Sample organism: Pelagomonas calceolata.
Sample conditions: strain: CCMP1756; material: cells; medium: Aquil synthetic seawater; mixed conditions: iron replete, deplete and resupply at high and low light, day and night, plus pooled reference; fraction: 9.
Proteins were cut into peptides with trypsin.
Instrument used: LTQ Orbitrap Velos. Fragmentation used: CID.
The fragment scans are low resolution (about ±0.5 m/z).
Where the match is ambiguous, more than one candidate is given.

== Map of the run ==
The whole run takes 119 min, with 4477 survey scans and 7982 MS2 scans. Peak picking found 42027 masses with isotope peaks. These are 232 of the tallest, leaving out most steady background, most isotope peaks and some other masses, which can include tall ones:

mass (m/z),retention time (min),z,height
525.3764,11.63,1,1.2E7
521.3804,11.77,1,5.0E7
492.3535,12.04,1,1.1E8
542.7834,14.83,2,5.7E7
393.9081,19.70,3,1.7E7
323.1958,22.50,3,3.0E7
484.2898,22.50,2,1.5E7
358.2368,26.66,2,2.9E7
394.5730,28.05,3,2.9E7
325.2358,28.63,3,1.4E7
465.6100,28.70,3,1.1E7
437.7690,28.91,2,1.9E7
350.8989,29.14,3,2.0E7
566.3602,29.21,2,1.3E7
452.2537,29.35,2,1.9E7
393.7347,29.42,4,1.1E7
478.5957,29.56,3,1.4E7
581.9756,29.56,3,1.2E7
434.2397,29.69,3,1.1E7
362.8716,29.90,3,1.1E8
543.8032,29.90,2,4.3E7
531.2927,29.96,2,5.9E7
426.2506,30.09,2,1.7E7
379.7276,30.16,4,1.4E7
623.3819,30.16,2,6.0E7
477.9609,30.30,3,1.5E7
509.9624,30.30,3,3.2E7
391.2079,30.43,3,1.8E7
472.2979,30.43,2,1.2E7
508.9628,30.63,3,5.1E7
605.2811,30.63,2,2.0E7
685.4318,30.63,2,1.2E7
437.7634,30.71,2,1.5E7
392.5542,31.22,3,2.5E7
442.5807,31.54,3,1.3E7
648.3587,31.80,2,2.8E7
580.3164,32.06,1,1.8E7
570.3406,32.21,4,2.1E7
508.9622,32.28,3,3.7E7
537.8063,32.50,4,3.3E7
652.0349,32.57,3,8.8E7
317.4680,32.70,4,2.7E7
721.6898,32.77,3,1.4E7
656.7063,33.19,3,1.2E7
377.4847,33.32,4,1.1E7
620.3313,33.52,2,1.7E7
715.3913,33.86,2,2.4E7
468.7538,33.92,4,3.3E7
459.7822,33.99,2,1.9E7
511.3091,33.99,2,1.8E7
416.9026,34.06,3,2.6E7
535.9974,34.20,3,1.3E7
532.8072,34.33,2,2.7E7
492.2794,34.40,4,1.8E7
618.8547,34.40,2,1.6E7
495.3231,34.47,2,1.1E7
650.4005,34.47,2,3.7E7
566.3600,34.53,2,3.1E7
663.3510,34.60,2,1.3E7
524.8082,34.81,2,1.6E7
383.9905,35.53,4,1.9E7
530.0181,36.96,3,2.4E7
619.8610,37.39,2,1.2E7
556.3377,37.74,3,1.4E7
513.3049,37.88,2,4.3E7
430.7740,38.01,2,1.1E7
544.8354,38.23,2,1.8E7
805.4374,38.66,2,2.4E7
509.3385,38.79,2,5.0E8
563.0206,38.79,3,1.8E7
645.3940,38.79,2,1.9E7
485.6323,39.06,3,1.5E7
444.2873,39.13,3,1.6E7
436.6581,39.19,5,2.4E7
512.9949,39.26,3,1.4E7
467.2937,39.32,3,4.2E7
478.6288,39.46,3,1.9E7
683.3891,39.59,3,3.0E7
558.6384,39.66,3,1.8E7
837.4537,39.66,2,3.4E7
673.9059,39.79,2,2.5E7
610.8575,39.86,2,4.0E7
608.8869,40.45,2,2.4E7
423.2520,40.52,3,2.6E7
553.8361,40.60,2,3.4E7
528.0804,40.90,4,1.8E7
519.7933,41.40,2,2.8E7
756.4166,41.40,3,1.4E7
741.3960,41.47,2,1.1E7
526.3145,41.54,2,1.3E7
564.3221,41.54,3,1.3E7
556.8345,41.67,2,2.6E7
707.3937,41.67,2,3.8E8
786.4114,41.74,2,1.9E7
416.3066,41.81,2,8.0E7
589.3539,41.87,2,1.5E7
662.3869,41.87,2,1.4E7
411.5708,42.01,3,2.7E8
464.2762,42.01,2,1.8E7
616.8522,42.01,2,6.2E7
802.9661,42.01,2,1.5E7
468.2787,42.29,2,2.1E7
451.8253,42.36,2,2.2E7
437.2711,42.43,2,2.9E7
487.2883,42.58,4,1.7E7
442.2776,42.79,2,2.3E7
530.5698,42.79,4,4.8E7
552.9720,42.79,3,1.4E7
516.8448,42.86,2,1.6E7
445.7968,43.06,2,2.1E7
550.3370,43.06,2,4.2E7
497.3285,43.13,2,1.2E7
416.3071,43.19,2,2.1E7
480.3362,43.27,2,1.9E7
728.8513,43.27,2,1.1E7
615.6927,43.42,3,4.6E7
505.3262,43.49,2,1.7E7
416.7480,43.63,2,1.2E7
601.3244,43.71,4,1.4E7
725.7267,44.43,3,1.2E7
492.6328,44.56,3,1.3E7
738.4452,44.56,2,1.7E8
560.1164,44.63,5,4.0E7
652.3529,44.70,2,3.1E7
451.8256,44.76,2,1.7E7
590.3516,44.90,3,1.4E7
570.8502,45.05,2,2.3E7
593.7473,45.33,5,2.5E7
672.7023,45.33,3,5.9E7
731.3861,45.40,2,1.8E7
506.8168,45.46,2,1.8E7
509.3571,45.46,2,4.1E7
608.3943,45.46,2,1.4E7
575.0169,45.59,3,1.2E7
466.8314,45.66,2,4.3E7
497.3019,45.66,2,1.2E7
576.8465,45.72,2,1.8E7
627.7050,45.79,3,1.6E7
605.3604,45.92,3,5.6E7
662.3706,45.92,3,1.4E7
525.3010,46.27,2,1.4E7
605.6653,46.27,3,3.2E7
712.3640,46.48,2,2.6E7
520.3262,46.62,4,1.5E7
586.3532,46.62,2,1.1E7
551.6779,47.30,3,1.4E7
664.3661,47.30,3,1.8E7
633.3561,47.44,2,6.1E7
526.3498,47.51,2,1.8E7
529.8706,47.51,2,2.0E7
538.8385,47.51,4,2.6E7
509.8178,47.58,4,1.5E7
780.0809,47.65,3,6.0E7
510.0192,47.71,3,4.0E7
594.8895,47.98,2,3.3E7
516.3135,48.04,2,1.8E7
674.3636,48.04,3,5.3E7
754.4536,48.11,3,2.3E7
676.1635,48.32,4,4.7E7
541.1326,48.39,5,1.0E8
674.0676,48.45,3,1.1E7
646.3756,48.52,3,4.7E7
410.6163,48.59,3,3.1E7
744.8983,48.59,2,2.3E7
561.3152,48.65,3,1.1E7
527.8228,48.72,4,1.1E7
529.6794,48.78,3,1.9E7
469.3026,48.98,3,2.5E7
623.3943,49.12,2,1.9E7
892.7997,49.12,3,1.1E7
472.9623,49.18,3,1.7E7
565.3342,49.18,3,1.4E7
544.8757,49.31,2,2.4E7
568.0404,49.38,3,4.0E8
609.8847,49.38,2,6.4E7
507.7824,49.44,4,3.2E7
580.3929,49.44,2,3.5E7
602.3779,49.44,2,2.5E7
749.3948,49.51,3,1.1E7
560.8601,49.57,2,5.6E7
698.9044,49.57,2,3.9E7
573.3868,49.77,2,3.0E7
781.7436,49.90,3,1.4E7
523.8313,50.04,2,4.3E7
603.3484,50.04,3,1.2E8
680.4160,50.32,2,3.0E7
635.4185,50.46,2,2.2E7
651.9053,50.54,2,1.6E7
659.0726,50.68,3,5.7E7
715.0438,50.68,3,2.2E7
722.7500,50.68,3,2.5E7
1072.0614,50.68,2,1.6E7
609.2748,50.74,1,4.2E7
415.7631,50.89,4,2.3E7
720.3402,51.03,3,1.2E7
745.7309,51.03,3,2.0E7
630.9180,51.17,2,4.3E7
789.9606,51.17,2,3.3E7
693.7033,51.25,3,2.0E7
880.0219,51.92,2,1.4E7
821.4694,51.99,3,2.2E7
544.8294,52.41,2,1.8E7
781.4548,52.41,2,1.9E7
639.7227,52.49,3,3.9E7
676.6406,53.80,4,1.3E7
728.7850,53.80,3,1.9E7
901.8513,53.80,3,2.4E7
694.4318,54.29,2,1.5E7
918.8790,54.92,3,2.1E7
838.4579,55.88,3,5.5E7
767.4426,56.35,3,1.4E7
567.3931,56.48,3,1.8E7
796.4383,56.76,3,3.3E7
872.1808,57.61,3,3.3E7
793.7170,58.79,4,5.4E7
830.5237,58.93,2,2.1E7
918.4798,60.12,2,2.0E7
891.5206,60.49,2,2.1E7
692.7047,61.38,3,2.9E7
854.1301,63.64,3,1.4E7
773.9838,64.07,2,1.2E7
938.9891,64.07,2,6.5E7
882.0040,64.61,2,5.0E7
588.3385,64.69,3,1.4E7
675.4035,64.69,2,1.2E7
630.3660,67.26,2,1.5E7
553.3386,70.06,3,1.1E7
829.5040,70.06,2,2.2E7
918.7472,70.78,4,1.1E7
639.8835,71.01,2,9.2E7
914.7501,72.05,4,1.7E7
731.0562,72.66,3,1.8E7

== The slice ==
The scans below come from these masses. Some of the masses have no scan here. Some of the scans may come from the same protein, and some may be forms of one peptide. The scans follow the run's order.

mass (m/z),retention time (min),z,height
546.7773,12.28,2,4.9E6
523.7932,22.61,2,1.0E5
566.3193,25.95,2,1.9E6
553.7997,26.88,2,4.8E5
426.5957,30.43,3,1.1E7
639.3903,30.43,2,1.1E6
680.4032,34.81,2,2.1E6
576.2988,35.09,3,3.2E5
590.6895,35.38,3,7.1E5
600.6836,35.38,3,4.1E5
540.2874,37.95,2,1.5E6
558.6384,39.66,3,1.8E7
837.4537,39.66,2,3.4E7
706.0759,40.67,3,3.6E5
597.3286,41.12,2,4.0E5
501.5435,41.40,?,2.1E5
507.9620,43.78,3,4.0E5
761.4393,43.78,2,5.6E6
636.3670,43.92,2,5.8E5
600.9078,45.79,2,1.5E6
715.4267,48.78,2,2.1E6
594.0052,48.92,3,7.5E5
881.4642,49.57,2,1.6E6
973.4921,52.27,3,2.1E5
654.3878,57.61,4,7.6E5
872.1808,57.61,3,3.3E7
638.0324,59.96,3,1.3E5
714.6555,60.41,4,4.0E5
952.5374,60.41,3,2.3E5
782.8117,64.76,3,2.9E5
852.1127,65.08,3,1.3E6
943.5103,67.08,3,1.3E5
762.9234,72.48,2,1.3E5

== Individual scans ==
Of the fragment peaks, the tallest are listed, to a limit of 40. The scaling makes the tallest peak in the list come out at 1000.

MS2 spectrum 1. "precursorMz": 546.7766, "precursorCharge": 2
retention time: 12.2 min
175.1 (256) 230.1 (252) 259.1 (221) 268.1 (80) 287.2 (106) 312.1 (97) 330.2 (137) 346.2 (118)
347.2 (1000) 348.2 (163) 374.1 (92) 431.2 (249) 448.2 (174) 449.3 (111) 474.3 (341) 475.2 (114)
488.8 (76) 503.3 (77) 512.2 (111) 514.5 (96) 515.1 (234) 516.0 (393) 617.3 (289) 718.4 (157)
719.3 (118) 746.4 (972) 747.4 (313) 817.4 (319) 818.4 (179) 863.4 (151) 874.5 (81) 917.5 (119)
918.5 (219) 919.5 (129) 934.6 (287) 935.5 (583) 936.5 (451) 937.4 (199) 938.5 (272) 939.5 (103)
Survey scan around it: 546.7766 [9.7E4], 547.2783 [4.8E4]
Candidate peptides:
- (+229.16)-GSGDAEATR: moderate, 80%
Source protein: transketolase (PCAL00307_LOCUS8523, A0A7S4E6F1), if the peptide is right
Annotation: 175.1 y(1) | 287.2 b(1) | 330.2 y(3)-NH3 | 346.2 a(2) | 347.2 y(3) | 374.1 b(2) | 431.2 b(3) | 617.3 b(5) | 718.4 a(6) | 719.3 y(7) | 746.4 b(6) | 747.4 b(6) 13C | 817.4 b(7) | 818.4 b(7) 13C | 918.5 b(8) | 919.5 b(8) 13C

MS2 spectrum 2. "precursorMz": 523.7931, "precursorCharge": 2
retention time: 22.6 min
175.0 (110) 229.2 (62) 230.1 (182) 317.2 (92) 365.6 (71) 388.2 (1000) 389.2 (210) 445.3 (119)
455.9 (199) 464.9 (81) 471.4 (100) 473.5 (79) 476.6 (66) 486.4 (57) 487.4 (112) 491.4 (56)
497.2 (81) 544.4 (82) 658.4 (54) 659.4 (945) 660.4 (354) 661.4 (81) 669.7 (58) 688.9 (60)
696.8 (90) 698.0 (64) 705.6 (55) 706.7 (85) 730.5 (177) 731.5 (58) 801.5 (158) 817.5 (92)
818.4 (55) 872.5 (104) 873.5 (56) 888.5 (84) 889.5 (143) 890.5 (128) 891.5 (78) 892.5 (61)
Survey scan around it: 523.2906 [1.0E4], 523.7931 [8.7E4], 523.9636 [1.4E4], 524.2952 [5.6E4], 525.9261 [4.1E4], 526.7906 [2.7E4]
Candidate peptides:
- (+229.16)-TAAADAAAR: low, 55%
- (+229.16)-SAGVDAAAR: very low, 25%
Annotation (first sequence): 175.0 y(1) | 229.2 y(2)-NH3 | 317.2 y(3) | 388.2 y(4) | 389.2 y(4) 13C | 445.3 a(3) | 473.5 b(3) | 486.4 y(5)-NH3 | 544.4 b(4) | 659.4 b(5) | 660.4 b(5) 13C | 730.5 b(6) | 731.5 b(6) 13C | 801.5 b(7) | 872.5 b(8) | 873.5 b(8) 13C

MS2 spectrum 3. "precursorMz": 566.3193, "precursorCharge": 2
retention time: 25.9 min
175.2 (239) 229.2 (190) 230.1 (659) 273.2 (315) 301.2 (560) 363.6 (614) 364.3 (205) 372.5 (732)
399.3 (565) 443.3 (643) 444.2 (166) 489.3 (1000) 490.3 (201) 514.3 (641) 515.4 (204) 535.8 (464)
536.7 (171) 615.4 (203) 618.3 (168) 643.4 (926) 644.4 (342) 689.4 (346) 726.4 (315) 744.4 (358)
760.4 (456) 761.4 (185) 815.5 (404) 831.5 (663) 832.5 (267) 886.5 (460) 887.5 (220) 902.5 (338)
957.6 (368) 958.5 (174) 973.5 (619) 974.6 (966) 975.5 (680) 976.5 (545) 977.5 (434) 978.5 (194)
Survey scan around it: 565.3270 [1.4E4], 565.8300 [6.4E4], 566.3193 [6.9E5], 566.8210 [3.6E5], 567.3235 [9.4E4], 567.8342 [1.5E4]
Candidate peptides:
- (+229.16)-AAAAETAAAR: very high, 99%
Source protein: Uncharacterized protein (PCAL00307_LOCUS4701, A0A7S3ZNX9)
Annotation: 175.2 y(1) | 229.2 y(2)-NH3 | 273.2 a(1) | 301.2 b(1) | 443.3 b(3) | 444.2 b(3) 13C | 489.3 y(5) | 490.3 y(5) 13C | 514.3 b(4) | 515.4 b(4) 13C | 615.4 a(5) | 618.3 y(6) | 643.4 b(5) | 644.4 b(5) 13C | 689.4 y(7) | 726.4 b(6)-H2O | 744.4 b(6) | 760.4 y(8) | 761.4 y(8) 13C | 815.5 b(7) | 831.5 y(9) | 832.5 y(9) 13C | 886.5 b(8) | 887.5 b(8) 13C | 957.6 b(9) | 958.5 b(9) 13C

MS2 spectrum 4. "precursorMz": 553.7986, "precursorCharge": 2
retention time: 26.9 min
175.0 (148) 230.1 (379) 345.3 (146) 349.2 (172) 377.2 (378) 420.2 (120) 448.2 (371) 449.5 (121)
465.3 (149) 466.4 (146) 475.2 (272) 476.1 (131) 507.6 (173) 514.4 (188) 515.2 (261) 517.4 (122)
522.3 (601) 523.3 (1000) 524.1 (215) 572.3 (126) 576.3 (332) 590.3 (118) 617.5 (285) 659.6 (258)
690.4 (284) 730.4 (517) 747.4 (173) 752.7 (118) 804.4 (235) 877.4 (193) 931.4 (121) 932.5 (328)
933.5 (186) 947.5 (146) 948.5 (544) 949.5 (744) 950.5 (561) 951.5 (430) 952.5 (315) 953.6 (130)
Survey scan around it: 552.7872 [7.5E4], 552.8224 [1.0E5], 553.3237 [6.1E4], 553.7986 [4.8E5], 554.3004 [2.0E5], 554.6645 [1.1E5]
Candidate peptides:
- (+229.16)-FAQNGGQR: very high, 99%
Source protein: Fe2OG dioxygenase domain-containing protein (PECAL_1P23480, A0A8J2S9J3)
Annotation: 175.0 y(1) | 349.2 a(1) | 377.2 b(1) | 420.2 a(2) | 448.2 b(2) | 576.3 b(3) | 690.4 b(4) | 730.4 y(7) | 747.4 b(5) | 804.4 b(6) | 932.5 b(7) | 933.5 b(7) 13C

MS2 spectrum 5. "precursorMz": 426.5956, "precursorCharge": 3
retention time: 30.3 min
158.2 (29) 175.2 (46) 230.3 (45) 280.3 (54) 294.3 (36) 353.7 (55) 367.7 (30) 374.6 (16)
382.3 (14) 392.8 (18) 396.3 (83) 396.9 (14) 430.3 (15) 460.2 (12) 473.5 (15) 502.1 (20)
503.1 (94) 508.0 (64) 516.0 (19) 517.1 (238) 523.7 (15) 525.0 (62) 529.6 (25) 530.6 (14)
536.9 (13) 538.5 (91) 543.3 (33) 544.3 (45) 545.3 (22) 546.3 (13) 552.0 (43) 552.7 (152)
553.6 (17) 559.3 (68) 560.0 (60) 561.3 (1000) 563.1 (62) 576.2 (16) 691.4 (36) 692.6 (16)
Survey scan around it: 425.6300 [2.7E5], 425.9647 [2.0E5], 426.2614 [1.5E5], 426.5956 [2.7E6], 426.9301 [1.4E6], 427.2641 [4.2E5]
Candidate peptides:
- (+229.16)-K(+229.16)FGGPSAR: very high, 99%
Source protein: 30S ribosomal protein S9, chloroplastic (PCAL00307_LOCUS3492, A0A7S3ZMH9)
Annotation: 175.2 y(1) | 294.3 b(1)(2+) | 367.7 b(2)(2+) | 396.3 b(3)(2+) | 517.1 b(6)(2+) | 544.3 y(6) | 545.3 y(6) 13C | 552.7 b(7)(2+) | 691.4 y(7)

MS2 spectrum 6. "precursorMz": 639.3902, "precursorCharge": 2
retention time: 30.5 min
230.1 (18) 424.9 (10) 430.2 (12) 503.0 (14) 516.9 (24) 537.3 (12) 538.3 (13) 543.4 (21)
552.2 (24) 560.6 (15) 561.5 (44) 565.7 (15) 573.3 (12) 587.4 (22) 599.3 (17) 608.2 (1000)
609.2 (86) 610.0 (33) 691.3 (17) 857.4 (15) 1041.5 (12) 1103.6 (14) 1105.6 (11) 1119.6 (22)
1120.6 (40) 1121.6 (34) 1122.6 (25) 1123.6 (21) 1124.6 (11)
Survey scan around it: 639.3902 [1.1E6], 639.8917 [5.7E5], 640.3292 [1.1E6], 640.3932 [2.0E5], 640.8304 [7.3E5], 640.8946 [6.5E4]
Candidate peptides:
- (+229.16)-K(+229.16)FGGPSAR: high, 90%
Source protein: 30S ribosomal protein S9, chloroplastic (PCAL00307_LOCUS3492, A0A7S3ZMH9)
Annotation: 516.9 b(6)(2+) | 552.2 b(7)(2+) | 587.4 b(1) | 1103.6 b(7)

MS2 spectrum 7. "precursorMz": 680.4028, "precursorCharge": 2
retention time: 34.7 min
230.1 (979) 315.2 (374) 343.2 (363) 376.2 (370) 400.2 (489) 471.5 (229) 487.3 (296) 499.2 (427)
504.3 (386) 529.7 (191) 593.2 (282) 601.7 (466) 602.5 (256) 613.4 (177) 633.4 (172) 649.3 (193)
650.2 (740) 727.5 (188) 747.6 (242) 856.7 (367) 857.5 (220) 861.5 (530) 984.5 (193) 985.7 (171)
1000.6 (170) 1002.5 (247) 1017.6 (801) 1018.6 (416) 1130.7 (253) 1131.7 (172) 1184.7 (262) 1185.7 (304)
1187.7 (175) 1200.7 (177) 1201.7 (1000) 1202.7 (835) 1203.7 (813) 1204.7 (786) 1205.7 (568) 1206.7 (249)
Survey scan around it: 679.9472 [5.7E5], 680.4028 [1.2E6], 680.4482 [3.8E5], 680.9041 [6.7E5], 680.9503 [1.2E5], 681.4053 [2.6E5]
Candidate peptides:
- (+229.16)-IGVNNEQK(+229.16): very high, 99%
Source protein: Uncharacterized protein (PECAL_1P20170, A0A8J2S8X9)
Annotation: 315.2 a(1) | 343.2 b(1) | 376.2 y(1) | 400.2 b(2) | 487.3 y(2)-NH3 | 499.2 b(3) | 504.3 y(2) | 613.4 b(4) | 633.4 y(3) | 727.5 b(5) | 747.6 y(4) | 861.5 y(5) | 984.5 b(7) | 1000.6 y(7)-NH3 | 1017.6 y(7) | 1018.6 y(7) 13C

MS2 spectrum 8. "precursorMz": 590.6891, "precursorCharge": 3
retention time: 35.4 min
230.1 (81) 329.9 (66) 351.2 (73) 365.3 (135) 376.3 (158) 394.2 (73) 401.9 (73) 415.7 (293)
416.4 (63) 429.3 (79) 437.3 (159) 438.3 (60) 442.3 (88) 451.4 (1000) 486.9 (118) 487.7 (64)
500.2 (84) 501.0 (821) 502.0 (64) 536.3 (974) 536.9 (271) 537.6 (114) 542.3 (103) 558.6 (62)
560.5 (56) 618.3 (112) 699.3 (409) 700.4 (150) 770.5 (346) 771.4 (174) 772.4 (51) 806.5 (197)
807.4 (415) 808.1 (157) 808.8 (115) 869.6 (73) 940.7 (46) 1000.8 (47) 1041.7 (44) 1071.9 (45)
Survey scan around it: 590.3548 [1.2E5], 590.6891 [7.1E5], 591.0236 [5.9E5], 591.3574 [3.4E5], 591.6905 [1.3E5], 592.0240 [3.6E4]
Candidate peptides:
- (+229.16)-K(+229.16)AATAVAYC(+57.02)K(+229.16): very high, 99%
Source protein: 30S ribosomal protein S9, chloroplastic (PCAL00307_LOCUS3492, A0A7S3ZMH9)
Annotation: 329.9 b(2)(2+) | 365.3 b(3)(2+) | 376.3 y(1) | 415.7 b(4)(2+) | 442.3 b(5)-H2O(2+) | 451.4 b(5)(2+) | 501.0 b(6)(2+) | 536.3 y(2) | 618.3 b(8)(2+) | 699.3 y(3) | 700.4 y(3) 13C | 770.5 y(4) | 771.4 y(4) 13C | 869.6 y(5) | 940.7 y(6) | 1000.8 b(6) | 1041.7 y(7) | 1071.9 b(7)

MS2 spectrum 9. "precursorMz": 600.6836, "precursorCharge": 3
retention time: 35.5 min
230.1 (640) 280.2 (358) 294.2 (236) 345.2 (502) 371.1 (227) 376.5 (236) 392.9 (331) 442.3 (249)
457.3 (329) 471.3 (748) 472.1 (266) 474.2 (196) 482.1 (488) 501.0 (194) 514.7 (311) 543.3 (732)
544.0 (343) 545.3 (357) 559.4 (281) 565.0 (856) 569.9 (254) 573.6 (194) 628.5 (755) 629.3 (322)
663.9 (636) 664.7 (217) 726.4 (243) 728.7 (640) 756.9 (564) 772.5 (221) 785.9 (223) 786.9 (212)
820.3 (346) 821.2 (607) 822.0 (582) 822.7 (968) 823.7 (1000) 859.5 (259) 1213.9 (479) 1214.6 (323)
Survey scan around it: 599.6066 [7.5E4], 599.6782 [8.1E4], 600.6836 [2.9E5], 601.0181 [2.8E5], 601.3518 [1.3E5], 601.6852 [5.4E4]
Candidate peptides:
- (+229.16)-K(+229.16)PGAESGAVAEGLR: very high, 99%
Source protein: Uncharacterized protein (PCAL00307_LOCUS2773, A0A7S4E3K9)
Annotation: 294.2 b(1)(2+) | 345.2 y(3) | 371.1 b(3)(2+) | 471.3 b(5)(2+) | 474.2 y(4) | 543.3 b(7)(2+) | 545.3 y(5) | 569.9 b(8)-H2O(2+) | 628.5 b(9)(2+) | 663.9 b(10)(2+) | 728.7 b(11)(2+) | 756.9 b(12)(2+) | 772.5 y(8) | 859.5 y(9)

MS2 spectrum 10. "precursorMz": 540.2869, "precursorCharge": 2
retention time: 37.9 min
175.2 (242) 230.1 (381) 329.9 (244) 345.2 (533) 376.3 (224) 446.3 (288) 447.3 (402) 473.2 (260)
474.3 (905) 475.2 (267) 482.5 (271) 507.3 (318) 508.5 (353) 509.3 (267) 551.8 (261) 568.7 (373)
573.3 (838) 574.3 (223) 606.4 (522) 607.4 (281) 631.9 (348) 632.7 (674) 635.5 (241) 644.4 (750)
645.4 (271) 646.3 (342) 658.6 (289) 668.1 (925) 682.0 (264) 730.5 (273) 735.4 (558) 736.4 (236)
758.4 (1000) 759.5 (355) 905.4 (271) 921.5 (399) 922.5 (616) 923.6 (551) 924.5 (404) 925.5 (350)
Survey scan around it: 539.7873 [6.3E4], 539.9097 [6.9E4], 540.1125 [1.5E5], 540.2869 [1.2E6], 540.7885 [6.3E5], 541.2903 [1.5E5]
Candidate peptides:
- (+229.16)-DEVANFR: very high, 99%
Source protein: transketolase (PCAL00307_LOCUS8523, A0A7S4E6F1)
Annotation: 175.2 y(1) | 345.2 b(1) | 446.3 a(2) | 474.3 b(2) | 475.2 b(2) 13C | 507.3 y(4) | 573.3 b(3) | 574.3 b(3) 13C | 606.4 y(5) | 644.4 b(4) | 645.4 b(4) 13C | 735.4 y(6) | 736.4 y(6) 13C | 758.4 b(5) | 759.5 b(5) 13C | 905.4 b(6)

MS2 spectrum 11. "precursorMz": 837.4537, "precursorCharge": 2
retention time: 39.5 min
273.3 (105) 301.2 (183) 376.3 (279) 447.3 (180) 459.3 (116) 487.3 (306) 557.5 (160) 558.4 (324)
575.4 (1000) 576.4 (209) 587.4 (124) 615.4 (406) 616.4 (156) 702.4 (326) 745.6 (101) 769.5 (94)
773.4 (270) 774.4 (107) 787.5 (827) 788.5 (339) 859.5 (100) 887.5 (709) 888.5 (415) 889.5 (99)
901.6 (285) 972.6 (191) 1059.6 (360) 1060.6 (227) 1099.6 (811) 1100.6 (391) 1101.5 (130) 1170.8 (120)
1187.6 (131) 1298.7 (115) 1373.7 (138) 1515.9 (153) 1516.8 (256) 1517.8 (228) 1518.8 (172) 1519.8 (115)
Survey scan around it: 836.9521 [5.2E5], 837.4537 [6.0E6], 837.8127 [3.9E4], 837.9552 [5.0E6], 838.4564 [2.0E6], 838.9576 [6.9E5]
Candidate peptides:
- (+229.16)-AWQSANPDQAK(+229.16): very high, 99%
Source protein: transketolase (PCAL00307_LOCUS8523, A0A7S4E6F1)
Annotation: 273.3 a(1) | 301.2 b(1) | 376.3 y(1) | 447.3 y(2) | 459.3 a(2) | 487.3 b(2) | 557.5 y(3)-H2O | 558.4 y(3)-NH3 | 575.4 y(3) | 576.4 y(3) 13C | 587.4 a(3) | 615.4 b(3) | 616.4 b(3) 13C | 702.4 b(4) | 769.5 y(5)-H2O | 773.4 b(5) | 774.4 b(5) 13C | 787.5 y(5) | 788.5 y(5) 13C | 859.5 a(6) | 887.5 b(6) | 888.5 b(6) 13C | 901.6 y(6) | 972.6 y(7) | 1059.6 y(8) | 1060.6 y(8) 13C | 1099.6 b(8) | 1100.6 b(8) 13C | 1187.6 y(9) | 1298.7 b(10) | 1373.7 y(10)

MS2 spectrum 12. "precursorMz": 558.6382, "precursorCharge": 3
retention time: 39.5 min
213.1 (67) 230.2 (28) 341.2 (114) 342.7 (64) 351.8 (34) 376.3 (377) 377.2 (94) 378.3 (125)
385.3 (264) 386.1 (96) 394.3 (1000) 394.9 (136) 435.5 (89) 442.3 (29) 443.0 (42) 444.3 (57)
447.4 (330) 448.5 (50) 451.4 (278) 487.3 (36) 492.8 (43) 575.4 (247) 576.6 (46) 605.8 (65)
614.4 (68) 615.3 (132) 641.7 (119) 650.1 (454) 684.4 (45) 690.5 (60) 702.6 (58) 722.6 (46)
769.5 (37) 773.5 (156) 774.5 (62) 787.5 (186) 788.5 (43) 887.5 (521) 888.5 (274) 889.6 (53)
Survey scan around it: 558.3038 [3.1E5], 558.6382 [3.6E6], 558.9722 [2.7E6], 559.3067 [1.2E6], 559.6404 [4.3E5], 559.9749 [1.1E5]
Same neutral mass as scan 11, at another charge and at about the same time. Recurring here: that scan's b(2), b(3), b(5), b(6), y(1), y(2), y(3) and y(5).
Candidate peptides:
- (+229.16)-AWQSANPDQAK(+229.16): very high, 99%
Source protein: transketolase (PCAL00307_LOCUS8523, A0A7S4E6F1)
Annotation: 376.3 y(1) | 377.2 y(1) 13C | 378.3 b(5)-H2O(2+) | 385.3 y(5)-H2O(2+) | 394.3 y(5)(2+) | 435.5 b(6)-H2O(2+) | 442.3 y(6)-H2O(2+) | 444.3 b(6)(2+) | 447.4 y(2) | 448.5 y(2) 13C | 451.4 y(6)(2+) | 487.3 b(2) | 492.8 b(7)(2+) | 575.4 y(3) | 576.6 y(3) 13C | 614.4 b(9)(2+) | 615.3 b(3) | 650.1 b(10)(2+) | 684.4 b(4)-H2O | 690.5 y(4) | 769.5 y(5)-H2O | 773.5 b(5) | 774.5 b(5) 13C | 787.5 y(5) | 788.5 y(5) 13C | 887.5 b(6) | 888.5 b(6) 13C

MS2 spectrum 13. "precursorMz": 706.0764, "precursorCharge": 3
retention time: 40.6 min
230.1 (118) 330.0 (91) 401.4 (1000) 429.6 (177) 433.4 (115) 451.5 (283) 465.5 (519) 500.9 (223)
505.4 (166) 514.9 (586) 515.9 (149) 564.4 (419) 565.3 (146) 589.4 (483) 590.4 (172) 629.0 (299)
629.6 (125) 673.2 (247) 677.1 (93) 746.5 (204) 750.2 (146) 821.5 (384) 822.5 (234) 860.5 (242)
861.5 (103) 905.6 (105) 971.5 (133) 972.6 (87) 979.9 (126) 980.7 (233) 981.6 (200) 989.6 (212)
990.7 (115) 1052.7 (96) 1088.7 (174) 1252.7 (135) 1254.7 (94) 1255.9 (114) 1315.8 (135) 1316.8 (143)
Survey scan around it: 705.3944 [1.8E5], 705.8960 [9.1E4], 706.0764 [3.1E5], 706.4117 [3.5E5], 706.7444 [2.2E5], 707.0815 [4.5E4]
Candidate peptides:
- (+229.16)-K(+229.16)VDGAVVENGALQTTR: very high, 99%
Source protein: PPM-type phosphatase domain-containing protein (PECAL_2P20400, A0A8J2SJ34)
Annotation: 401.4 b(3)(2+) | 465.5 b(5)(2+) | 505.4 y(4) | 514.9 b(6)(2+) | 564.4 b(7)(2+) | 629.0 b(8)(2+) | 677.1 b(9)-H2O(2+) | 746.5 y(7) | 750.2 b(11)(2+) | 860.5 y(8) | 861.5 y(8) 13C | 971.5 b(15)(2+) or y(9)-H2O | 989.6 y(9) | 990.7 y(9) 13C | 1088.7 y(10) | 1315.8 y(13)

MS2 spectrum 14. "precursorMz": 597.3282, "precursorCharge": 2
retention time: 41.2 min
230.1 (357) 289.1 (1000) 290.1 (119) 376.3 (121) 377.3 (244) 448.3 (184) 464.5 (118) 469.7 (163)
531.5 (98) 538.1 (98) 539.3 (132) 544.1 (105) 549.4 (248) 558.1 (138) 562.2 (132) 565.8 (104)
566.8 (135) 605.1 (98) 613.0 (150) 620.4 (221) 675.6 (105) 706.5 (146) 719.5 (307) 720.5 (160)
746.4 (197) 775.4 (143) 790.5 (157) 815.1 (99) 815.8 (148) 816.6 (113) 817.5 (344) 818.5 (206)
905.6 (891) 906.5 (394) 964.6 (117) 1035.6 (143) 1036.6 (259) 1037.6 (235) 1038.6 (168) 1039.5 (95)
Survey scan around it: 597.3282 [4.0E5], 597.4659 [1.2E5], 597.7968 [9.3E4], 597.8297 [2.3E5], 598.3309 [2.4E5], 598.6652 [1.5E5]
Candidate peptides:
- (+229.16)-FATAVADGGR: very high, 99%
Source protein: Rab-GAP TBC domain-containing protein (PCAL00307_LOCUS19343, A0A7S4ECQ7)
Annotation: 289.1 y(3) | 377.3 b(1) | 448.3 b(2) | 549.4 b(3) | 620.4 b(4) | 719.5 b(5) | 720.5 b(5) 13C | 746.4 y(8) | 790.5 b(6) | 817.5 y(9) | 818.5 y(9) 13C | 905.6 b(7) | 906.5 b(7) 13C

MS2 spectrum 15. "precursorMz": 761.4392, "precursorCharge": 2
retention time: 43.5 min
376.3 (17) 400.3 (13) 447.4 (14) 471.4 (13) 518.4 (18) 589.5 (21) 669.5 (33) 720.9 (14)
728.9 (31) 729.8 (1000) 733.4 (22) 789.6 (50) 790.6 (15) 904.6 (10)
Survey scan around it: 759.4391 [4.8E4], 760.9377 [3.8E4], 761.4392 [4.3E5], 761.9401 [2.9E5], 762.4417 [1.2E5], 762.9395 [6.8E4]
Candidate peptides:
- (+229.16)-GLAM(+15.99)DSIAAAK(+229.16): high, 90%
Source protein: transketolase (PCAL00307_LOCUS8523, A0A7S4E6F1)
Annotation: 376.3 y(1) | 400.3 b(2) | 447.4 y(2) | 471.4 b(3) | 518.4 y(3) | 589.5 y(4) | 733.4 b(5) | 789.6 y(6) | 790.6 y(6) 13C

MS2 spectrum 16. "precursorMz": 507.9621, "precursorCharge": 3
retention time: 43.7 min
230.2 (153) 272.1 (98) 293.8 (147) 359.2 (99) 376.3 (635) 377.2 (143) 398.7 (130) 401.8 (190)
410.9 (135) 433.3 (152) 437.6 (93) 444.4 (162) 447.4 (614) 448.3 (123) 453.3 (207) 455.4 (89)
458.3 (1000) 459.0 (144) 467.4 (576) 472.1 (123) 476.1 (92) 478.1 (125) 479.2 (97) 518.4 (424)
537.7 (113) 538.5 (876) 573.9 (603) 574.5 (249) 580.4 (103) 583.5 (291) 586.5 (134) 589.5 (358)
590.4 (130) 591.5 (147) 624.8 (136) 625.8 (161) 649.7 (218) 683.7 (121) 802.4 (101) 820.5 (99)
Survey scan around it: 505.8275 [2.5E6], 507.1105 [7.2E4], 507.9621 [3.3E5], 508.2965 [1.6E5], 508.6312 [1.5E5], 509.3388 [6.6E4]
The same neutral mass as scan 15, at another charge and at about the same time. Recurring here: that scan's y(1), y(2), y(3) and y(4).
Candidate peptides:
- (+229.16)-GLAM(+15.99)DSIAAAK(+229.16): very high, 99%
Source protein: transketolase (PCAL00307_LOCUS8523, A0A7S4E6F1)
Annotation: 376.3 y(1) | 377.2 y(1) 13C | 401.8 b(6)-H2O(2+) | 410.9 b(6)(2+) | 447.4 y(2) | 448.3 y(2) 13C | 453.3 b(3)-H2O or y(7)(2+) | 458.3 b(7)-H2O(2+) | 467.4 b(7)(2+) | 518.4 y(3) | 538.5 b(9)(2+) | 573.9 b(10)(2+) | 589.5 y(4) | 590.4 y(4) 13C | 802.4 b(6)-H2O | 820.5 b(6)

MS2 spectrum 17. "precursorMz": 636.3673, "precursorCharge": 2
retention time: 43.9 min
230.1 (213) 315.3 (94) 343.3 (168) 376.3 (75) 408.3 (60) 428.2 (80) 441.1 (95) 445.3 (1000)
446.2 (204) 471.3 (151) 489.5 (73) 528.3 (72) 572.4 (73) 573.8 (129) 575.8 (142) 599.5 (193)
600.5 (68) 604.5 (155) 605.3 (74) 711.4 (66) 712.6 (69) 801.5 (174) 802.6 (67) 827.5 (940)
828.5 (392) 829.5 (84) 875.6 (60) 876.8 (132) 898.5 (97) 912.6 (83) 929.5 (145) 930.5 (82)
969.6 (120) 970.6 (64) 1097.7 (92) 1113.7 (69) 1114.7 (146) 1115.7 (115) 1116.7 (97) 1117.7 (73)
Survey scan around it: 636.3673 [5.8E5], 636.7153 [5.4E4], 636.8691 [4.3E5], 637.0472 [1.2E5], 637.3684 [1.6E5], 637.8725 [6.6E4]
Candidate peptides:
- (+229.16)-LQGALDAAQR: very high, 99%
Source protein: E3 ubiquitin protein ligase (PCAL00307_LOCUS20486, A0A7S4A6B2)
Annotation: 315.3 a(1) | 343.3 b(1) | 428.2 y(4)-NH3 | 445.3 y(4) | 446.2 y(4) 13C | 471.3 b(2) | 528.3 b(3) | 599.5 b(4) | 600.5 b(4) 13C | 712.6 b(5) | 801.5 y(8) | 802.6 y(8) 13C | 827.5 b(6) | 828.5 b(6) 13C | 898.5 b(7) | 912.6 y(9)-NH3 | 929.5 y(9) | 930.5 y(9) 13C | 969.6 b(8) | 970.6 b(8) 13C | 1097.7 b(9)

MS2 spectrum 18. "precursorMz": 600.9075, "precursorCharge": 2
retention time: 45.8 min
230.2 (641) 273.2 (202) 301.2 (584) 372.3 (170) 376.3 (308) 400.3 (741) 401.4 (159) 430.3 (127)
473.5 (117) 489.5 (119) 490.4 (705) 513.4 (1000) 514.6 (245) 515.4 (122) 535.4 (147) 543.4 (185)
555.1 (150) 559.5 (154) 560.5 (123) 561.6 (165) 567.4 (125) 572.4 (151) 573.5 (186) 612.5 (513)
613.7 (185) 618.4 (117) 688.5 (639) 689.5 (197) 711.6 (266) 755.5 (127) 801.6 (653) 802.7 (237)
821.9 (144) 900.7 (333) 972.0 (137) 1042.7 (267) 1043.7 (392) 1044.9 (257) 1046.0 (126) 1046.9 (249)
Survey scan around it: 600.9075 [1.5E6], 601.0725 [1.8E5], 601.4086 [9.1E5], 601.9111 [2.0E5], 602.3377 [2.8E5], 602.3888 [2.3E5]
Candidate peptides:
- (+229.16)-AVLVVNK(+229.16): very high, 99%
Source protein: Tr-type G domain-containing protein (PECAL_3P10250, A0A8J2WJI0)
Annotation: 273.2 a(1) | 301.2 b(1) | 372.3 a(2) | 376.3 y(1) | 400.3 b(2) | 401.4 b(2) 13C | 490.4 y(2) | 513.4 b(3) | 514.6 b(3) 13C | 572.4 y(3)-NH3 | 612.5 b(4) | 613.7 b(4) 13C | 688.5 y(4) | 689.5 y(4) 13C | 711.6 b(5) | 801.6 y(5) | 802.7 y(5) 13C | 900.7 y(6)

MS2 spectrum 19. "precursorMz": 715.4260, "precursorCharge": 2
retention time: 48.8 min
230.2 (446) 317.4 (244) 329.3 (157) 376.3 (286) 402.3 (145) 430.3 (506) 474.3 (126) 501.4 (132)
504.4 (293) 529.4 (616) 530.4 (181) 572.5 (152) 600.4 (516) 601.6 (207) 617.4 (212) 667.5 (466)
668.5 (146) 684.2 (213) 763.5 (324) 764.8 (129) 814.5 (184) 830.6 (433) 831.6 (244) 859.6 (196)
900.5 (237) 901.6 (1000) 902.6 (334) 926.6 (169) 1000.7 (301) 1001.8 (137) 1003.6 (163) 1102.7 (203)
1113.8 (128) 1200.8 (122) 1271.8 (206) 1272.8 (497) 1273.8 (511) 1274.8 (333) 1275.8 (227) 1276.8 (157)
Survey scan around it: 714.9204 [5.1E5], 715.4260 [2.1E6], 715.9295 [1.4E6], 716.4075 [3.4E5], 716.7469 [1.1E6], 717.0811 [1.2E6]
Candidate peptides:
- (+229.16)-SLVAYYQK(+229.16): very high, 99%
Source protein: 30S ribosomal protein S9, chloroplastic (PCAL00307_LOCUS3492, A0A7S3ZMH9)
Annotation: 317.4 b(1) | 376.3 y(1) | 402.3 a(2) | 430.3 b(2) | 501.4 a(3) | 504.4 y(2) | 529.4 b(3) | 530.4 b(3) 13C | 572.5 a(4) | 600.4 b(4) | 601.6 b(4) 13C | 667.5 y(3) | 668.5 y(3) 13C | 763.5 b(5) | 830.6 y(4) | 831.6 y(4) 13C | 901.6 y(5) | 902.6 y(5) 13C | 926.6 b(6) | 1000.7 y(6) | 1001.8 y(6) 13C | 1113.8 y(7)

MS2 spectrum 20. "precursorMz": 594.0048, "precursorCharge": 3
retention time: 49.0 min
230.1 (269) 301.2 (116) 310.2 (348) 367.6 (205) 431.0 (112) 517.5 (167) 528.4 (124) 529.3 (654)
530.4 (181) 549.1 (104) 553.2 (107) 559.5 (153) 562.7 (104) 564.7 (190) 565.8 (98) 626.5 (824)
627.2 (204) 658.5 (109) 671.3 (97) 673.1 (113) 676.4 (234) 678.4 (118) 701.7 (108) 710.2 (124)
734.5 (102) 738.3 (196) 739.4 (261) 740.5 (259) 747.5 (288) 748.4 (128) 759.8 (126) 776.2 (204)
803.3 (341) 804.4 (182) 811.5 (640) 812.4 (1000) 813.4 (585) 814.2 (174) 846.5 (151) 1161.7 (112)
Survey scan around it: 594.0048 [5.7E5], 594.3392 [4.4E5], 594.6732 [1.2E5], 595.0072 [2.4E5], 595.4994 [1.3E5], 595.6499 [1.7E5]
Candidate peptides:
- (+229.16)-ALDFAVAEDK(+229.16)SR: very high, 99%
Source protein: Uncharacterized protein (PECAL_6P13490, A0A8J2T2V7)
Annotation: 301.2 b(1) | 310.2 y(3)(2+) | 367.6 y(4)(2+) | 517.5 y(7)(2+) | 529.3 b(3) | 530.4 b(3) 13C | 553.2 y(8)(2+) | 626.5 y(9)(2+) | 658.5 b(4)-H2O | 676.4 b(4) | 734.5 y(4) | 747.5 b(5) | 748.4 b(5) 13C | 759.8 b(10)(2+) | 803.3 b(11)(2+) | 846.5 b(6) | 1161.7 b(9)

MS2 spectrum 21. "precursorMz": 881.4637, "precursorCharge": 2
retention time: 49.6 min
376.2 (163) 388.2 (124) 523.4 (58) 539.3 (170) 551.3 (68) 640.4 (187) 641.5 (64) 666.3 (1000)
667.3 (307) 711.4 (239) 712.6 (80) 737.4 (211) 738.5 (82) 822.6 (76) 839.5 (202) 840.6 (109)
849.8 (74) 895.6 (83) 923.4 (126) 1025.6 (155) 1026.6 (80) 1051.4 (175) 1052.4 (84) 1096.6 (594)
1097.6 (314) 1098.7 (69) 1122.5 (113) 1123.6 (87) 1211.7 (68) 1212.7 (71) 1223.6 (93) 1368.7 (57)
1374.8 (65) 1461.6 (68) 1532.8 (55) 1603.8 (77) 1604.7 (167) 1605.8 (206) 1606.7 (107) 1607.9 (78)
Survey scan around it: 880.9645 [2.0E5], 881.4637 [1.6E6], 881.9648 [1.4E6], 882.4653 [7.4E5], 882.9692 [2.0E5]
Candidate peptides:
- (+229.16)-ASYDAWQATYK(+229.16): very high, 99%
Source protein: transketolase (PCAL00307_LOCUS8523, A0A7S4E6F1)
Annotation: 376.2 y(1) | 388.2 b(2) | 523.4 a(3) | 539.3 y(2) | 551.3 b(3) | 640.4 y(3) | 641.5 y(3) 13C | 666.3 b(4) | 667.3 b(4) 13C | 711.4 y(4) | 712.6 y(4) 13C | 737.4 b(5) | 738.5 b(5) 13C | 822.6 y(5)-NH3 | 839.5 y(5) | 840.6 y(5) 13C | 923.4 b(6) | 1025.6 y(6) | 1026.6 y(6) 13C | 1051.4 b(7) | 1052.4 b(7) 13C | 1096.6 y(7) | 1097.6 y(7) 13C | 1122.5 b(8) | 1123.6 b(8) 13C | 1211.7 y(8) | 1223.6 b(9) | 1368.7 b(10)-H2O | 1374.8 y(9) | 1461.6 y(10)

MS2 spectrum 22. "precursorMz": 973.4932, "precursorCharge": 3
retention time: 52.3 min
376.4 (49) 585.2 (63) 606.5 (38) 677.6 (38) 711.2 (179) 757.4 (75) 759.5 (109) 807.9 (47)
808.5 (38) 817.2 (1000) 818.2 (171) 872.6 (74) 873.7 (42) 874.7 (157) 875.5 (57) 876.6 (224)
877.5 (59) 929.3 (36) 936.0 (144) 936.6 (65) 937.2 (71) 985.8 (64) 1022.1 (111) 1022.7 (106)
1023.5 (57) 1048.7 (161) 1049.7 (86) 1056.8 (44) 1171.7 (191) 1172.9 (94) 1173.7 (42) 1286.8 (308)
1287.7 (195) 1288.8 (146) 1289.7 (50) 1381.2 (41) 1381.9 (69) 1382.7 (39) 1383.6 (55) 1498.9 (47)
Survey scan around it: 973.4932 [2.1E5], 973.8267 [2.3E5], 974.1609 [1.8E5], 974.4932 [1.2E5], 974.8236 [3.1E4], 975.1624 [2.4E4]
Candidate peptides:
- (+229.16)-LSAEELLADDPDRTDGDAQATEK(+229.16): very high, 99%
Source protein: Uncharacterized protein (PECAL_1P19270, A0A8J2WXH3)
Annotation: 376.4 y(1) | 606.5 y(3) | 677.6 y(4) | 711.2 y(11)(2+) | 759.5 b(5) | 817.2 y(13)(2+) | 872.6 b(6) | 873.7 b(6) 13C | 874.7 y(14)(2+) | 876.6 y(6) | 877.5 y(6) 13C | 936.0 b(15)(2+) | 985.8 b(7) | 1022.1 b(17)(2+) | 1048.7 y(8) | 1049.7 y(8) 13C | 1056.8 b(8) | 1171.7 b(9) | 1172.9 b(9) 13C | 1286.8 b(10) | 1287.7 b(10) 13C | 1498.9 b(12)

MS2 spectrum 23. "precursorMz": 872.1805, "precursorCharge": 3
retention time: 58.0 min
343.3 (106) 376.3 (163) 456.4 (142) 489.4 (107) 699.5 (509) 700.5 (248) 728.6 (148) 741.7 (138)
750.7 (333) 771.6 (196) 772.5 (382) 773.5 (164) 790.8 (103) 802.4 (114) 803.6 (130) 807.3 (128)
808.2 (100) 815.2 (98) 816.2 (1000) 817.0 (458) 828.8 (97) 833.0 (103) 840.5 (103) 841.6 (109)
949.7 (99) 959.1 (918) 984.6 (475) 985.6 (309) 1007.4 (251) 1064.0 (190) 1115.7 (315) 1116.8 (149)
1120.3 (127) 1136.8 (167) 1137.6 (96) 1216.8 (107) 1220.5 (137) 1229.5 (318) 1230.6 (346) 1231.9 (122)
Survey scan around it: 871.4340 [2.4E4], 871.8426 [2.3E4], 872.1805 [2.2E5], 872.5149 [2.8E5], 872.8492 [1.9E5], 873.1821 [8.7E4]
Candidate peptides:
- (+229.16)-ILQDGIDGK(+229.16)TPSEAELLK(+229.16): very high, 99%
Source protein: transketolase (PCAL00307_LOCUS8523, A0A7S4E6F1)
Annotation: 343.3 b(1) | 376.3 y(1) | 456.4 b(2) | 489.4 y(2) | 699.5 b(4) | 700.5 b(4) 13C | 741.7 b(10)-H2O(2+) | 750.7 b(10)(2+) | 807.3 y(11)-H2O(2+) | 816.2 y(11)(2+) | 841.6 a(6) | 949.7 y(14)-H2O(2+) | 984.6 b(7) | 985.6 b(7) 13C | 1007.4 b(15)(2+) or y(15)-H2O(2+) | 1064.0 b(16)(2+) | 1115.7 y(8) | 1116.8 y(8) 13C | 1120.3 b(17)(2+) | 1136.8 y(17)(2+) | 1216.8 y(9)

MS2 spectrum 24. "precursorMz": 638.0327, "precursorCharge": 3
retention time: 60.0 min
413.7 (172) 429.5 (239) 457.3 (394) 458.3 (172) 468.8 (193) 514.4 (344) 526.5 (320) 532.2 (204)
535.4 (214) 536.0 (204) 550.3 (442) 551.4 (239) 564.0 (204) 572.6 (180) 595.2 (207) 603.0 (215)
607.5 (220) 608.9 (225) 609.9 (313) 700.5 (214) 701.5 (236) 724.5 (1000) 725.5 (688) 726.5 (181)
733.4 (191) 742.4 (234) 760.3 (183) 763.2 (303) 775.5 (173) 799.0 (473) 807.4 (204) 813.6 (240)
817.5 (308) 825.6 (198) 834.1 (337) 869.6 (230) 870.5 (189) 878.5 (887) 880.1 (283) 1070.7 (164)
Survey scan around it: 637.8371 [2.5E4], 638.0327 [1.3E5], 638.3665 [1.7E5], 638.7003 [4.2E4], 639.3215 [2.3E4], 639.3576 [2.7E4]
Candidate peptides:
- (+229.16)-AEAQALIERELAAAAR: very high, 99%
Source protein: Uncharacterized protein (PECAL_2P17530, A0A8J2WWJ8)
Annotation: 429.5 y(8)(2+) | 550.3 y(10)(2+) | 572.6 y(6) | 700.5 b(5) | 701.5 y(7) | 742.4 y(14)(2+) | 763.2 b(12)(2+) | 799.0 b(13)(2+) | 813.6 b(6) | 834.1 b(14)(2+) | 869.6 b(15)(2+)

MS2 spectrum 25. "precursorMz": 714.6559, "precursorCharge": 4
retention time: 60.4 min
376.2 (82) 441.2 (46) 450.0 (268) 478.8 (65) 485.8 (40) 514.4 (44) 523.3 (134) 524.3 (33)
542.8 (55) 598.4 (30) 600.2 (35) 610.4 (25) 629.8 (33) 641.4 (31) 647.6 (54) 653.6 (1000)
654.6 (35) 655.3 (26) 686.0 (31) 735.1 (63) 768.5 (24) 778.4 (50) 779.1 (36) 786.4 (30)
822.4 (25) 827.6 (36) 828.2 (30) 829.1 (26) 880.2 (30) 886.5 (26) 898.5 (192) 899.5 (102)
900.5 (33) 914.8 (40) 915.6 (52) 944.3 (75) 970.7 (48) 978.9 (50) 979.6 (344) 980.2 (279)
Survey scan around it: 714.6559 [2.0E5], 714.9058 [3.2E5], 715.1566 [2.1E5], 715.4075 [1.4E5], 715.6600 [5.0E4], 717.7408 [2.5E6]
Candidate peptides:
- (+229.16)-VAVVTSIGAGDSK(+229.16)DQAPFMFK(+229.16): very high, 99%
Source protein: NAD(P)-binding domain-containing protein (PCAL00307_LOCUS19112, A0A7S4A4Y4)
Annotation: 376.2 y(1) | 450.0 y(5)(2+) | 523.3 y(2) | 524.3 y(2) 13C | 542.8 b(10)(2+) | 598.4 b(4) | 768.5 b(6)-H2O | 886.5 y(11)(2+) | 898.5 y(5) | 978.9 y(14)(2+)

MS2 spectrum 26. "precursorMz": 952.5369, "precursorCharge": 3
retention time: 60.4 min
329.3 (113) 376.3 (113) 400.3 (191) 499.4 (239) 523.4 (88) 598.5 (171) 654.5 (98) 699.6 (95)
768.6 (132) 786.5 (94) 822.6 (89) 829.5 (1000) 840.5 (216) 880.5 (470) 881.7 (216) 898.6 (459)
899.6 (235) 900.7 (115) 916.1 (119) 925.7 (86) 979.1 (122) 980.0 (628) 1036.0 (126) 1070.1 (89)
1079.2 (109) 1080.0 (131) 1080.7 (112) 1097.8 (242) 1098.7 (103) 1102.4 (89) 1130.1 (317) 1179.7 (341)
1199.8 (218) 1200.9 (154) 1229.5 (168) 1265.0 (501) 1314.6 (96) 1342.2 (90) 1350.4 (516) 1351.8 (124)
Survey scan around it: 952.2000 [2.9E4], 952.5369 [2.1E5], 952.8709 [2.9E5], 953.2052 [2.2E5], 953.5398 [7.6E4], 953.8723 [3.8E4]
Same neutral mass as scan 25, in a different charge state and at about the same time. The peaks in common include that scan's b(4), y(1), y(2), y(5) and y(14)(2+).
Candidate peptides:
- (+229.16)-VAVVTSIGAGDSK(+229.16)DQAPFMFK(+229.16): very high, 99%
Source protein: NAD(P)-binding domain-containing protein (PCAL00307_LOCUS19112, A0A7S4A4Y4)
Annotation: 329.3 b(1) | 376.3 y(1) | 400.3 b(2) | 499.4 b(3) | 523.4 y(2) | 598.5 b(4) | 654.5 y(3) | 699.6 b(5) | 768.6 b(6)-H2O | 786.5 b(6) or y(18)(3+) | 822.6 b(13)(2+) | 880.5 b(14)(2+) | 898.6 y(5) | 979.1 y(14)(2+) | 980.0 b(16)(2+) | 1036.0 y(15)(2+) | 1079.2 y(16)(2+) | 1080.7 y(7)-NH3 | 1097.8 y(7) | 1098.7 y(7) 13C | 1130.1 y(17)(2+) | 1199.8 b(11) | 1200.9 b(11) 13C

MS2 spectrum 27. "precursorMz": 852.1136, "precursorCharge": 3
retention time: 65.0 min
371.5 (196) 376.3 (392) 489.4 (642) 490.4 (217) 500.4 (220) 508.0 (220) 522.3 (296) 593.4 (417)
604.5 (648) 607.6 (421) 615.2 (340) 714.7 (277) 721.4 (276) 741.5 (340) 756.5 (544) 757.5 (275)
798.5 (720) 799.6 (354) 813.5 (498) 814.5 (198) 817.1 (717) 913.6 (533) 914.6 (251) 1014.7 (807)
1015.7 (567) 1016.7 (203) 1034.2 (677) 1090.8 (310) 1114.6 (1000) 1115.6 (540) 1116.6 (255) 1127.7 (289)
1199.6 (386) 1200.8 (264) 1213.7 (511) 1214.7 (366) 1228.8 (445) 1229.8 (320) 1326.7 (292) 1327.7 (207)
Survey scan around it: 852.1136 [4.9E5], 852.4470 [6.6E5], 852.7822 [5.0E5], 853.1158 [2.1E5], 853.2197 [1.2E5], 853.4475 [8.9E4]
Candidate peptides:
- (+229.16)-YEAYGWDVITLTDGHDLK(+229.16): very high, 99%
Source protein: transketolase (PCAL00307_LOCUS8523, A0A7S4E6F1)
Annotation: 371.5 y(4)(2+) | 376.3 y(1) | 489.4 y(2) | 490.4 y(2) 13C | 500.4 b(6)(2+) | 508.0 y(7)(2+) | 522.3 b(2) | 593.4 b(3) | 604.5 y(3) | 615.2 y(9)(2+) | 714.7 b(10)(2+) | 741.5 y(4) | 756.5 b(4) | 757.5 b(4) 13C | 798.5 y(5) | 799.6 y(5) 13C | 813.5 b(5) | 814.5 b(5) 13C | 913.6 y(6) | 914.6 y(6) 13C | 1014.7 y(7) | 1015.7 y(7) 13C | 1114.6 b(7) | 1115.6 b(7) 13C | 1127.7 y(8) | 1213.7 b(8) | 1214.7 b(8) 13C | 1228.8 y(9) | 1229.8 y(9) 13C | 1326.7 b(9) | 1327.7 b(9) 13C

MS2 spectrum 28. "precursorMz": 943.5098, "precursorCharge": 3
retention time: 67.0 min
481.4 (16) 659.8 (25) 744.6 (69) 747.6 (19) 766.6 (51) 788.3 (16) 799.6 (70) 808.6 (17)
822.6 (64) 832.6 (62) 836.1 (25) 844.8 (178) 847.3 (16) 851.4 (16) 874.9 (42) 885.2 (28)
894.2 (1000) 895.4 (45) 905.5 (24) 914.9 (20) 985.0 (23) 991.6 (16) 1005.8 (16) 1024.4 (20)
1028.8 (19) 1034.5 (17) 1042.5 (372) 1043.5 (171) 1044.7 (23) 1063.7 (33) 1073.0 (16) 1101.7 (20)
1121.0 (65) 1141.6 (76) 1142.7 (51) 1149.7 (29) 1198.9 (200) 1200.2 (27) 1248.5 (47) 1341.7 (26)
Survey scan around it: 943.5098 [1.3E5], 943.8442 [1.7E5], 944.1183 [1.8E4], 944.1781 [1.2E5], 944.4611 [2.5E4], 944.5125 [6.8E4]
Candidate peptides:
- (+229.16)-STAK(+229.16)DPC(+57.02)VGISLVPGDLAGVVADE: high, 90%
Source protein: DNA topoisomerase (ATP-hydrolyzing) (PECAL_6P00910, A0A8J2SW58)
Annotation: 744.6 b(10)(2+) | 844.8 b(12)(2+) | 894.2 b(13)(2+) | 1042.5 y(11) | 1043.5 y(11) 13C | 1141.6 y(12) | 1142.7 y(12) 13C | 1198.9 b(20)(2+) | 1341.7 y(14)

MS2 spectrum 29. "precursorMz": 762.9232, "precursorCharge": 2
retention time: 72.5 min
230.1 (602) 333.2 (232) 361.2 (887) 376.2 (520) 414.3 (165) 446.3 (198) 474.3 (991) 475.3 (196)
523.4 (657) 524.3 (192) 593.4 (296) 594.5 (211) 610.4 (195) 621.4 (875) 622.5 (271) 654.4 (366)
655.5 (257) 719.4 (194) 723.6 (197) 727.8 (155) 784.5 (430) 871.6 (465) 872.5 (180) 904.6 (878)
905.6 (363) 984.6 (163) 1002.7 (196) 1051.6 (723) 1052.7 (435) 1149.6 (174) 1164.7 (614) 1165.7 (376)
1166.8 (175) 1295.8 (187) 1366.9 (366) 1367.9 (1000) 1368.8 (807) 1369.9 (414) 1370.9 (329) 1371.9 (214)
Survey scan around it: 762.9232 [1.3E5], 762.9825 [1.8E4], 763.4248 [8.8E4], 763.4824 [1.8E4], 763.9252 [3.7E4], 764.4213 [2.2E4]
Candidate peptides:
- (+229.16)-MLFYSMFK(+229.16): very high, 99%
Source protein: Sm domain-containing protein (PECAL_6P09120, A0A8J2SX90)
Annotation: 333.2 a(1) | 361.2 b(1) | 376.2 y(1) | 446.3 a(2) | 474.3 b(2) | 475.3 b(2) 13C | 523.4 y(2) | 524.3 y(2) 13C | 593.4 a(3) | 621.4 b(3) | 622.5 b(3) 13C | 654.4 y(3) | 784.5 b(4) | 871.6 b(5) | 872.5 b(5) 13C | 904.6 y(5) | 905.6 y(5) 13C | 984.6 b(6)-H2O | 1002.7 b(6) | 1051.6 y(6) | 1052.7 y(6) 13C | 1149.6 b(7) | 1164.7 y(7) | 1165.7 y(7) 13C

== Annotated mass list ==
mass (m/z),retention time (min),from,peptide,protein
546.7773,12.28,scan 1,(+229.16)-GSGDAEATR (uncertain),"transketolase (A0A7S4E6F1), if the peptide is right"
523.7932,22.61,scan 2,(+229.16)-TAAADAAAR (uncertain),-
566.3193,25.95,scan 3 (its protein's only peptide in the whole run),(+229.16)-AAAAETAAAR,Uncharacterized protein (A0A7S3ZNX9) (rests on one peptide)
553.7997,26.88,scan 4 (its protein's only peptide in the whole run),(+229.16)-FAQNGGQR,Fe2OG dioxygenase domain-containing protein (A0A8J2S9J3) (rests on one peptide)
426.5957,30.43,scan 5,(+229.16)-K(+229.16)FGGPSAR,"30S ribosomal protein S9, chloroplastic (A0A7S3ZMH9)"
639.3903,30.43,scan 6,(+229.16)-K(+229.16)FGGPSAR,"30S ribosomal protein S9, chloroplastic (A0A7S3ZMH9)"
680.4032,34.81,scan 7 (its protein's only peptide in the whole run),(+229.16)-IGVNNEQK(+229.16),Uncharacterized protein (A0A8J2S8X9) (rests on one peptide)
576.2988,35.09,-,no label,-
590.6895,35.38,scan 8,(+229.16)-K(+229.16)AATAVAYC(+57.02)K(+229.16),"30S ribosomal protein S9, chloroplastic (A0A7S3ZMH9)"
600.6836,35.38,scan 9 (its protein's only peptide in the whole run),(+229.16)-K(+229.16)PGAESGAVAEGLR,Uncharacterized protein (A0A7S4E3K9) (rests on one peptide)
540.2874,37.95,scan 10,(+229.16)-DEVANFR,transketolase (A0A7S4E6F1)
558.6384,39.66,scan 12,(+229.16)-AWQSANPDQAK(+229.16),transketolase (A0A7S4E6F1)
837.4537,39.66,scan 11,(+229.16)-AWQSANPDQAK(+229.16),transketolase (A0A7S4E6F1)
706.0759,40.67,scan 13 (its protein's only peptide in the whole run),(+229.16)-K(+229.16)VDGAVVENGALQTTR,PPM-type phosphatase domain-containing protein (A0A8J2SJ34) (rests on one peptide)
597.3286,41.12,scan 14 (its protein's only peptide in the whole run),(+229.16)-FATAVADGGR,Rab-GAP TBC domain-containing protein (A0A7S4ECQ7) (rests on one peptide)
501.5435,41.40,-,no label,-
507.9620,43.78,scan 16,(+229.16)-GLAM(+15.99)DSIAAAK(+229.16),transketolase (A0A7S4E6F1)
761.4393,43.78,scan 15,(+229.16)-GLAM(+15.99)DSIAAAK(+229.16),transketolase (A0A7S4E6F1)
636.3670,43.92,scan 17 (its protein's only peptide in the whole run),(+229.16)-LQGALDAAQR,E3 ubiquitin protein ligase (A0A7S4A6B2) (rests on one peptide)
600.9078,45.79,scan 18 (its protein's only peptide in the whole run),(+229.16)-AVLVVNK(+229.16),Tr-type G domain-containing protein (A0A8J2WJI0) (rests on one peptide)
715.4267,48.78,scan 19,(+229.16)-SLVAYYQK(+229.16),"30S ribosomal protein S9, chloroplastic (A0A7S3ZMH9)"
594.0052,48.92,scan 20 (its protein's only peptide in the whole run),(+229.16)-ALDFAVAEDK(+229.16)SR,Uncharacterized protein (A0A8J2T2V7) (rests on one peptide)
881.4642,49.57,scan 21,(+229.16)-ASYDAWQATYK(+229.16),transketolase (A0A7S4E6F1)
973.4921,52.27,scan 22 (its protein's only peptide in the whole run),(+229.16)-LSAEELLADDPDRTDGDAQATEK(+229.16),Uncharacterized protein (A0A8J2WXH3) (rests on one peptide)
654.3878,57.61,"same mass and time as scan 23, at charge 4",(+229.16)-ILQDGIDGK(+229.16)TPSEAELLK(+229.16),transketolase (A0A7S4E6F1)
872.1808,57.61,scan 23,(+229.16)-ILQDGIDGK(+229.16)TPSEAELLK(+229.16),transketolase (A0A7S4E6F1)
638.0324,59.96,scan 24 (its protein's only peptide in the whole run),(+229.16)-AEAQALIERELAAAAR,Uncharacterized protein (A0A8J2WWJ8) (rests on one peptide)
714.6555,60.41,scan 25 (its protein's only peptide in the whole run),(+229.16)-VAVVTSIGAGDSK(+229.16)DQAPFMFK(+229.16),NAD(P)-binding domain-containing protein (A0A7S4A4Y4) (rests on one peptide)
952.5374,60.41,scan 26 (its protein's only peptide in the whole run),(+229.16)-VAVVTSIGAGDSK(+229.16)DQAPFMFK(+229.16),NAD(P)-binding domain-containing protein (A0A7S4A4Y4) (rests on one peptide)
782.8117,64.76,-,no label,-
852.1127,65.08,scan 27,(+229.16)-YEAYGWDVITLTDGHDLK(+229.16),transketolase (A0A7S4E6F1)
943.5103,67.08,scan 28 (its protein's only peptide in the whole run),(+229.16)-STAK(+229.16)DPC(+57.02)VGISLVPGDLAGVVADE,DNA topoisomerase (ATP-hydrolyzing) (A0A8J2SW58) (rests on one peptide)
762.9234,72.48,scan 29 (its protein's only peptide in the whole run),(+229.16)-MLFYSMFK(+229.16),Sm domain-containing protein (A0A8J2SX90) (rests on one peptide)

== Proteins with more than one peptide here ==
- Scans 5, 6, 8 and 19: 3 peptides of 30S ribosomal protein S9, chloroplastic (PCAL00307_LOCUS3492, A0A7S3ZMH9). These scans cover residues 14-23, 88-95 and 128-135 of its 143 residues.
- Scans 10, 11, 12, 15, 16, 21, 23 and 27: 6 peptides of transketolase (PCAL00307_LOCUS8523, A0A7S4E6F1). These scans cover residues 66-76, 138-144, 262-279 and 360-399 of its 716 residues. Scan 1 may belong here too.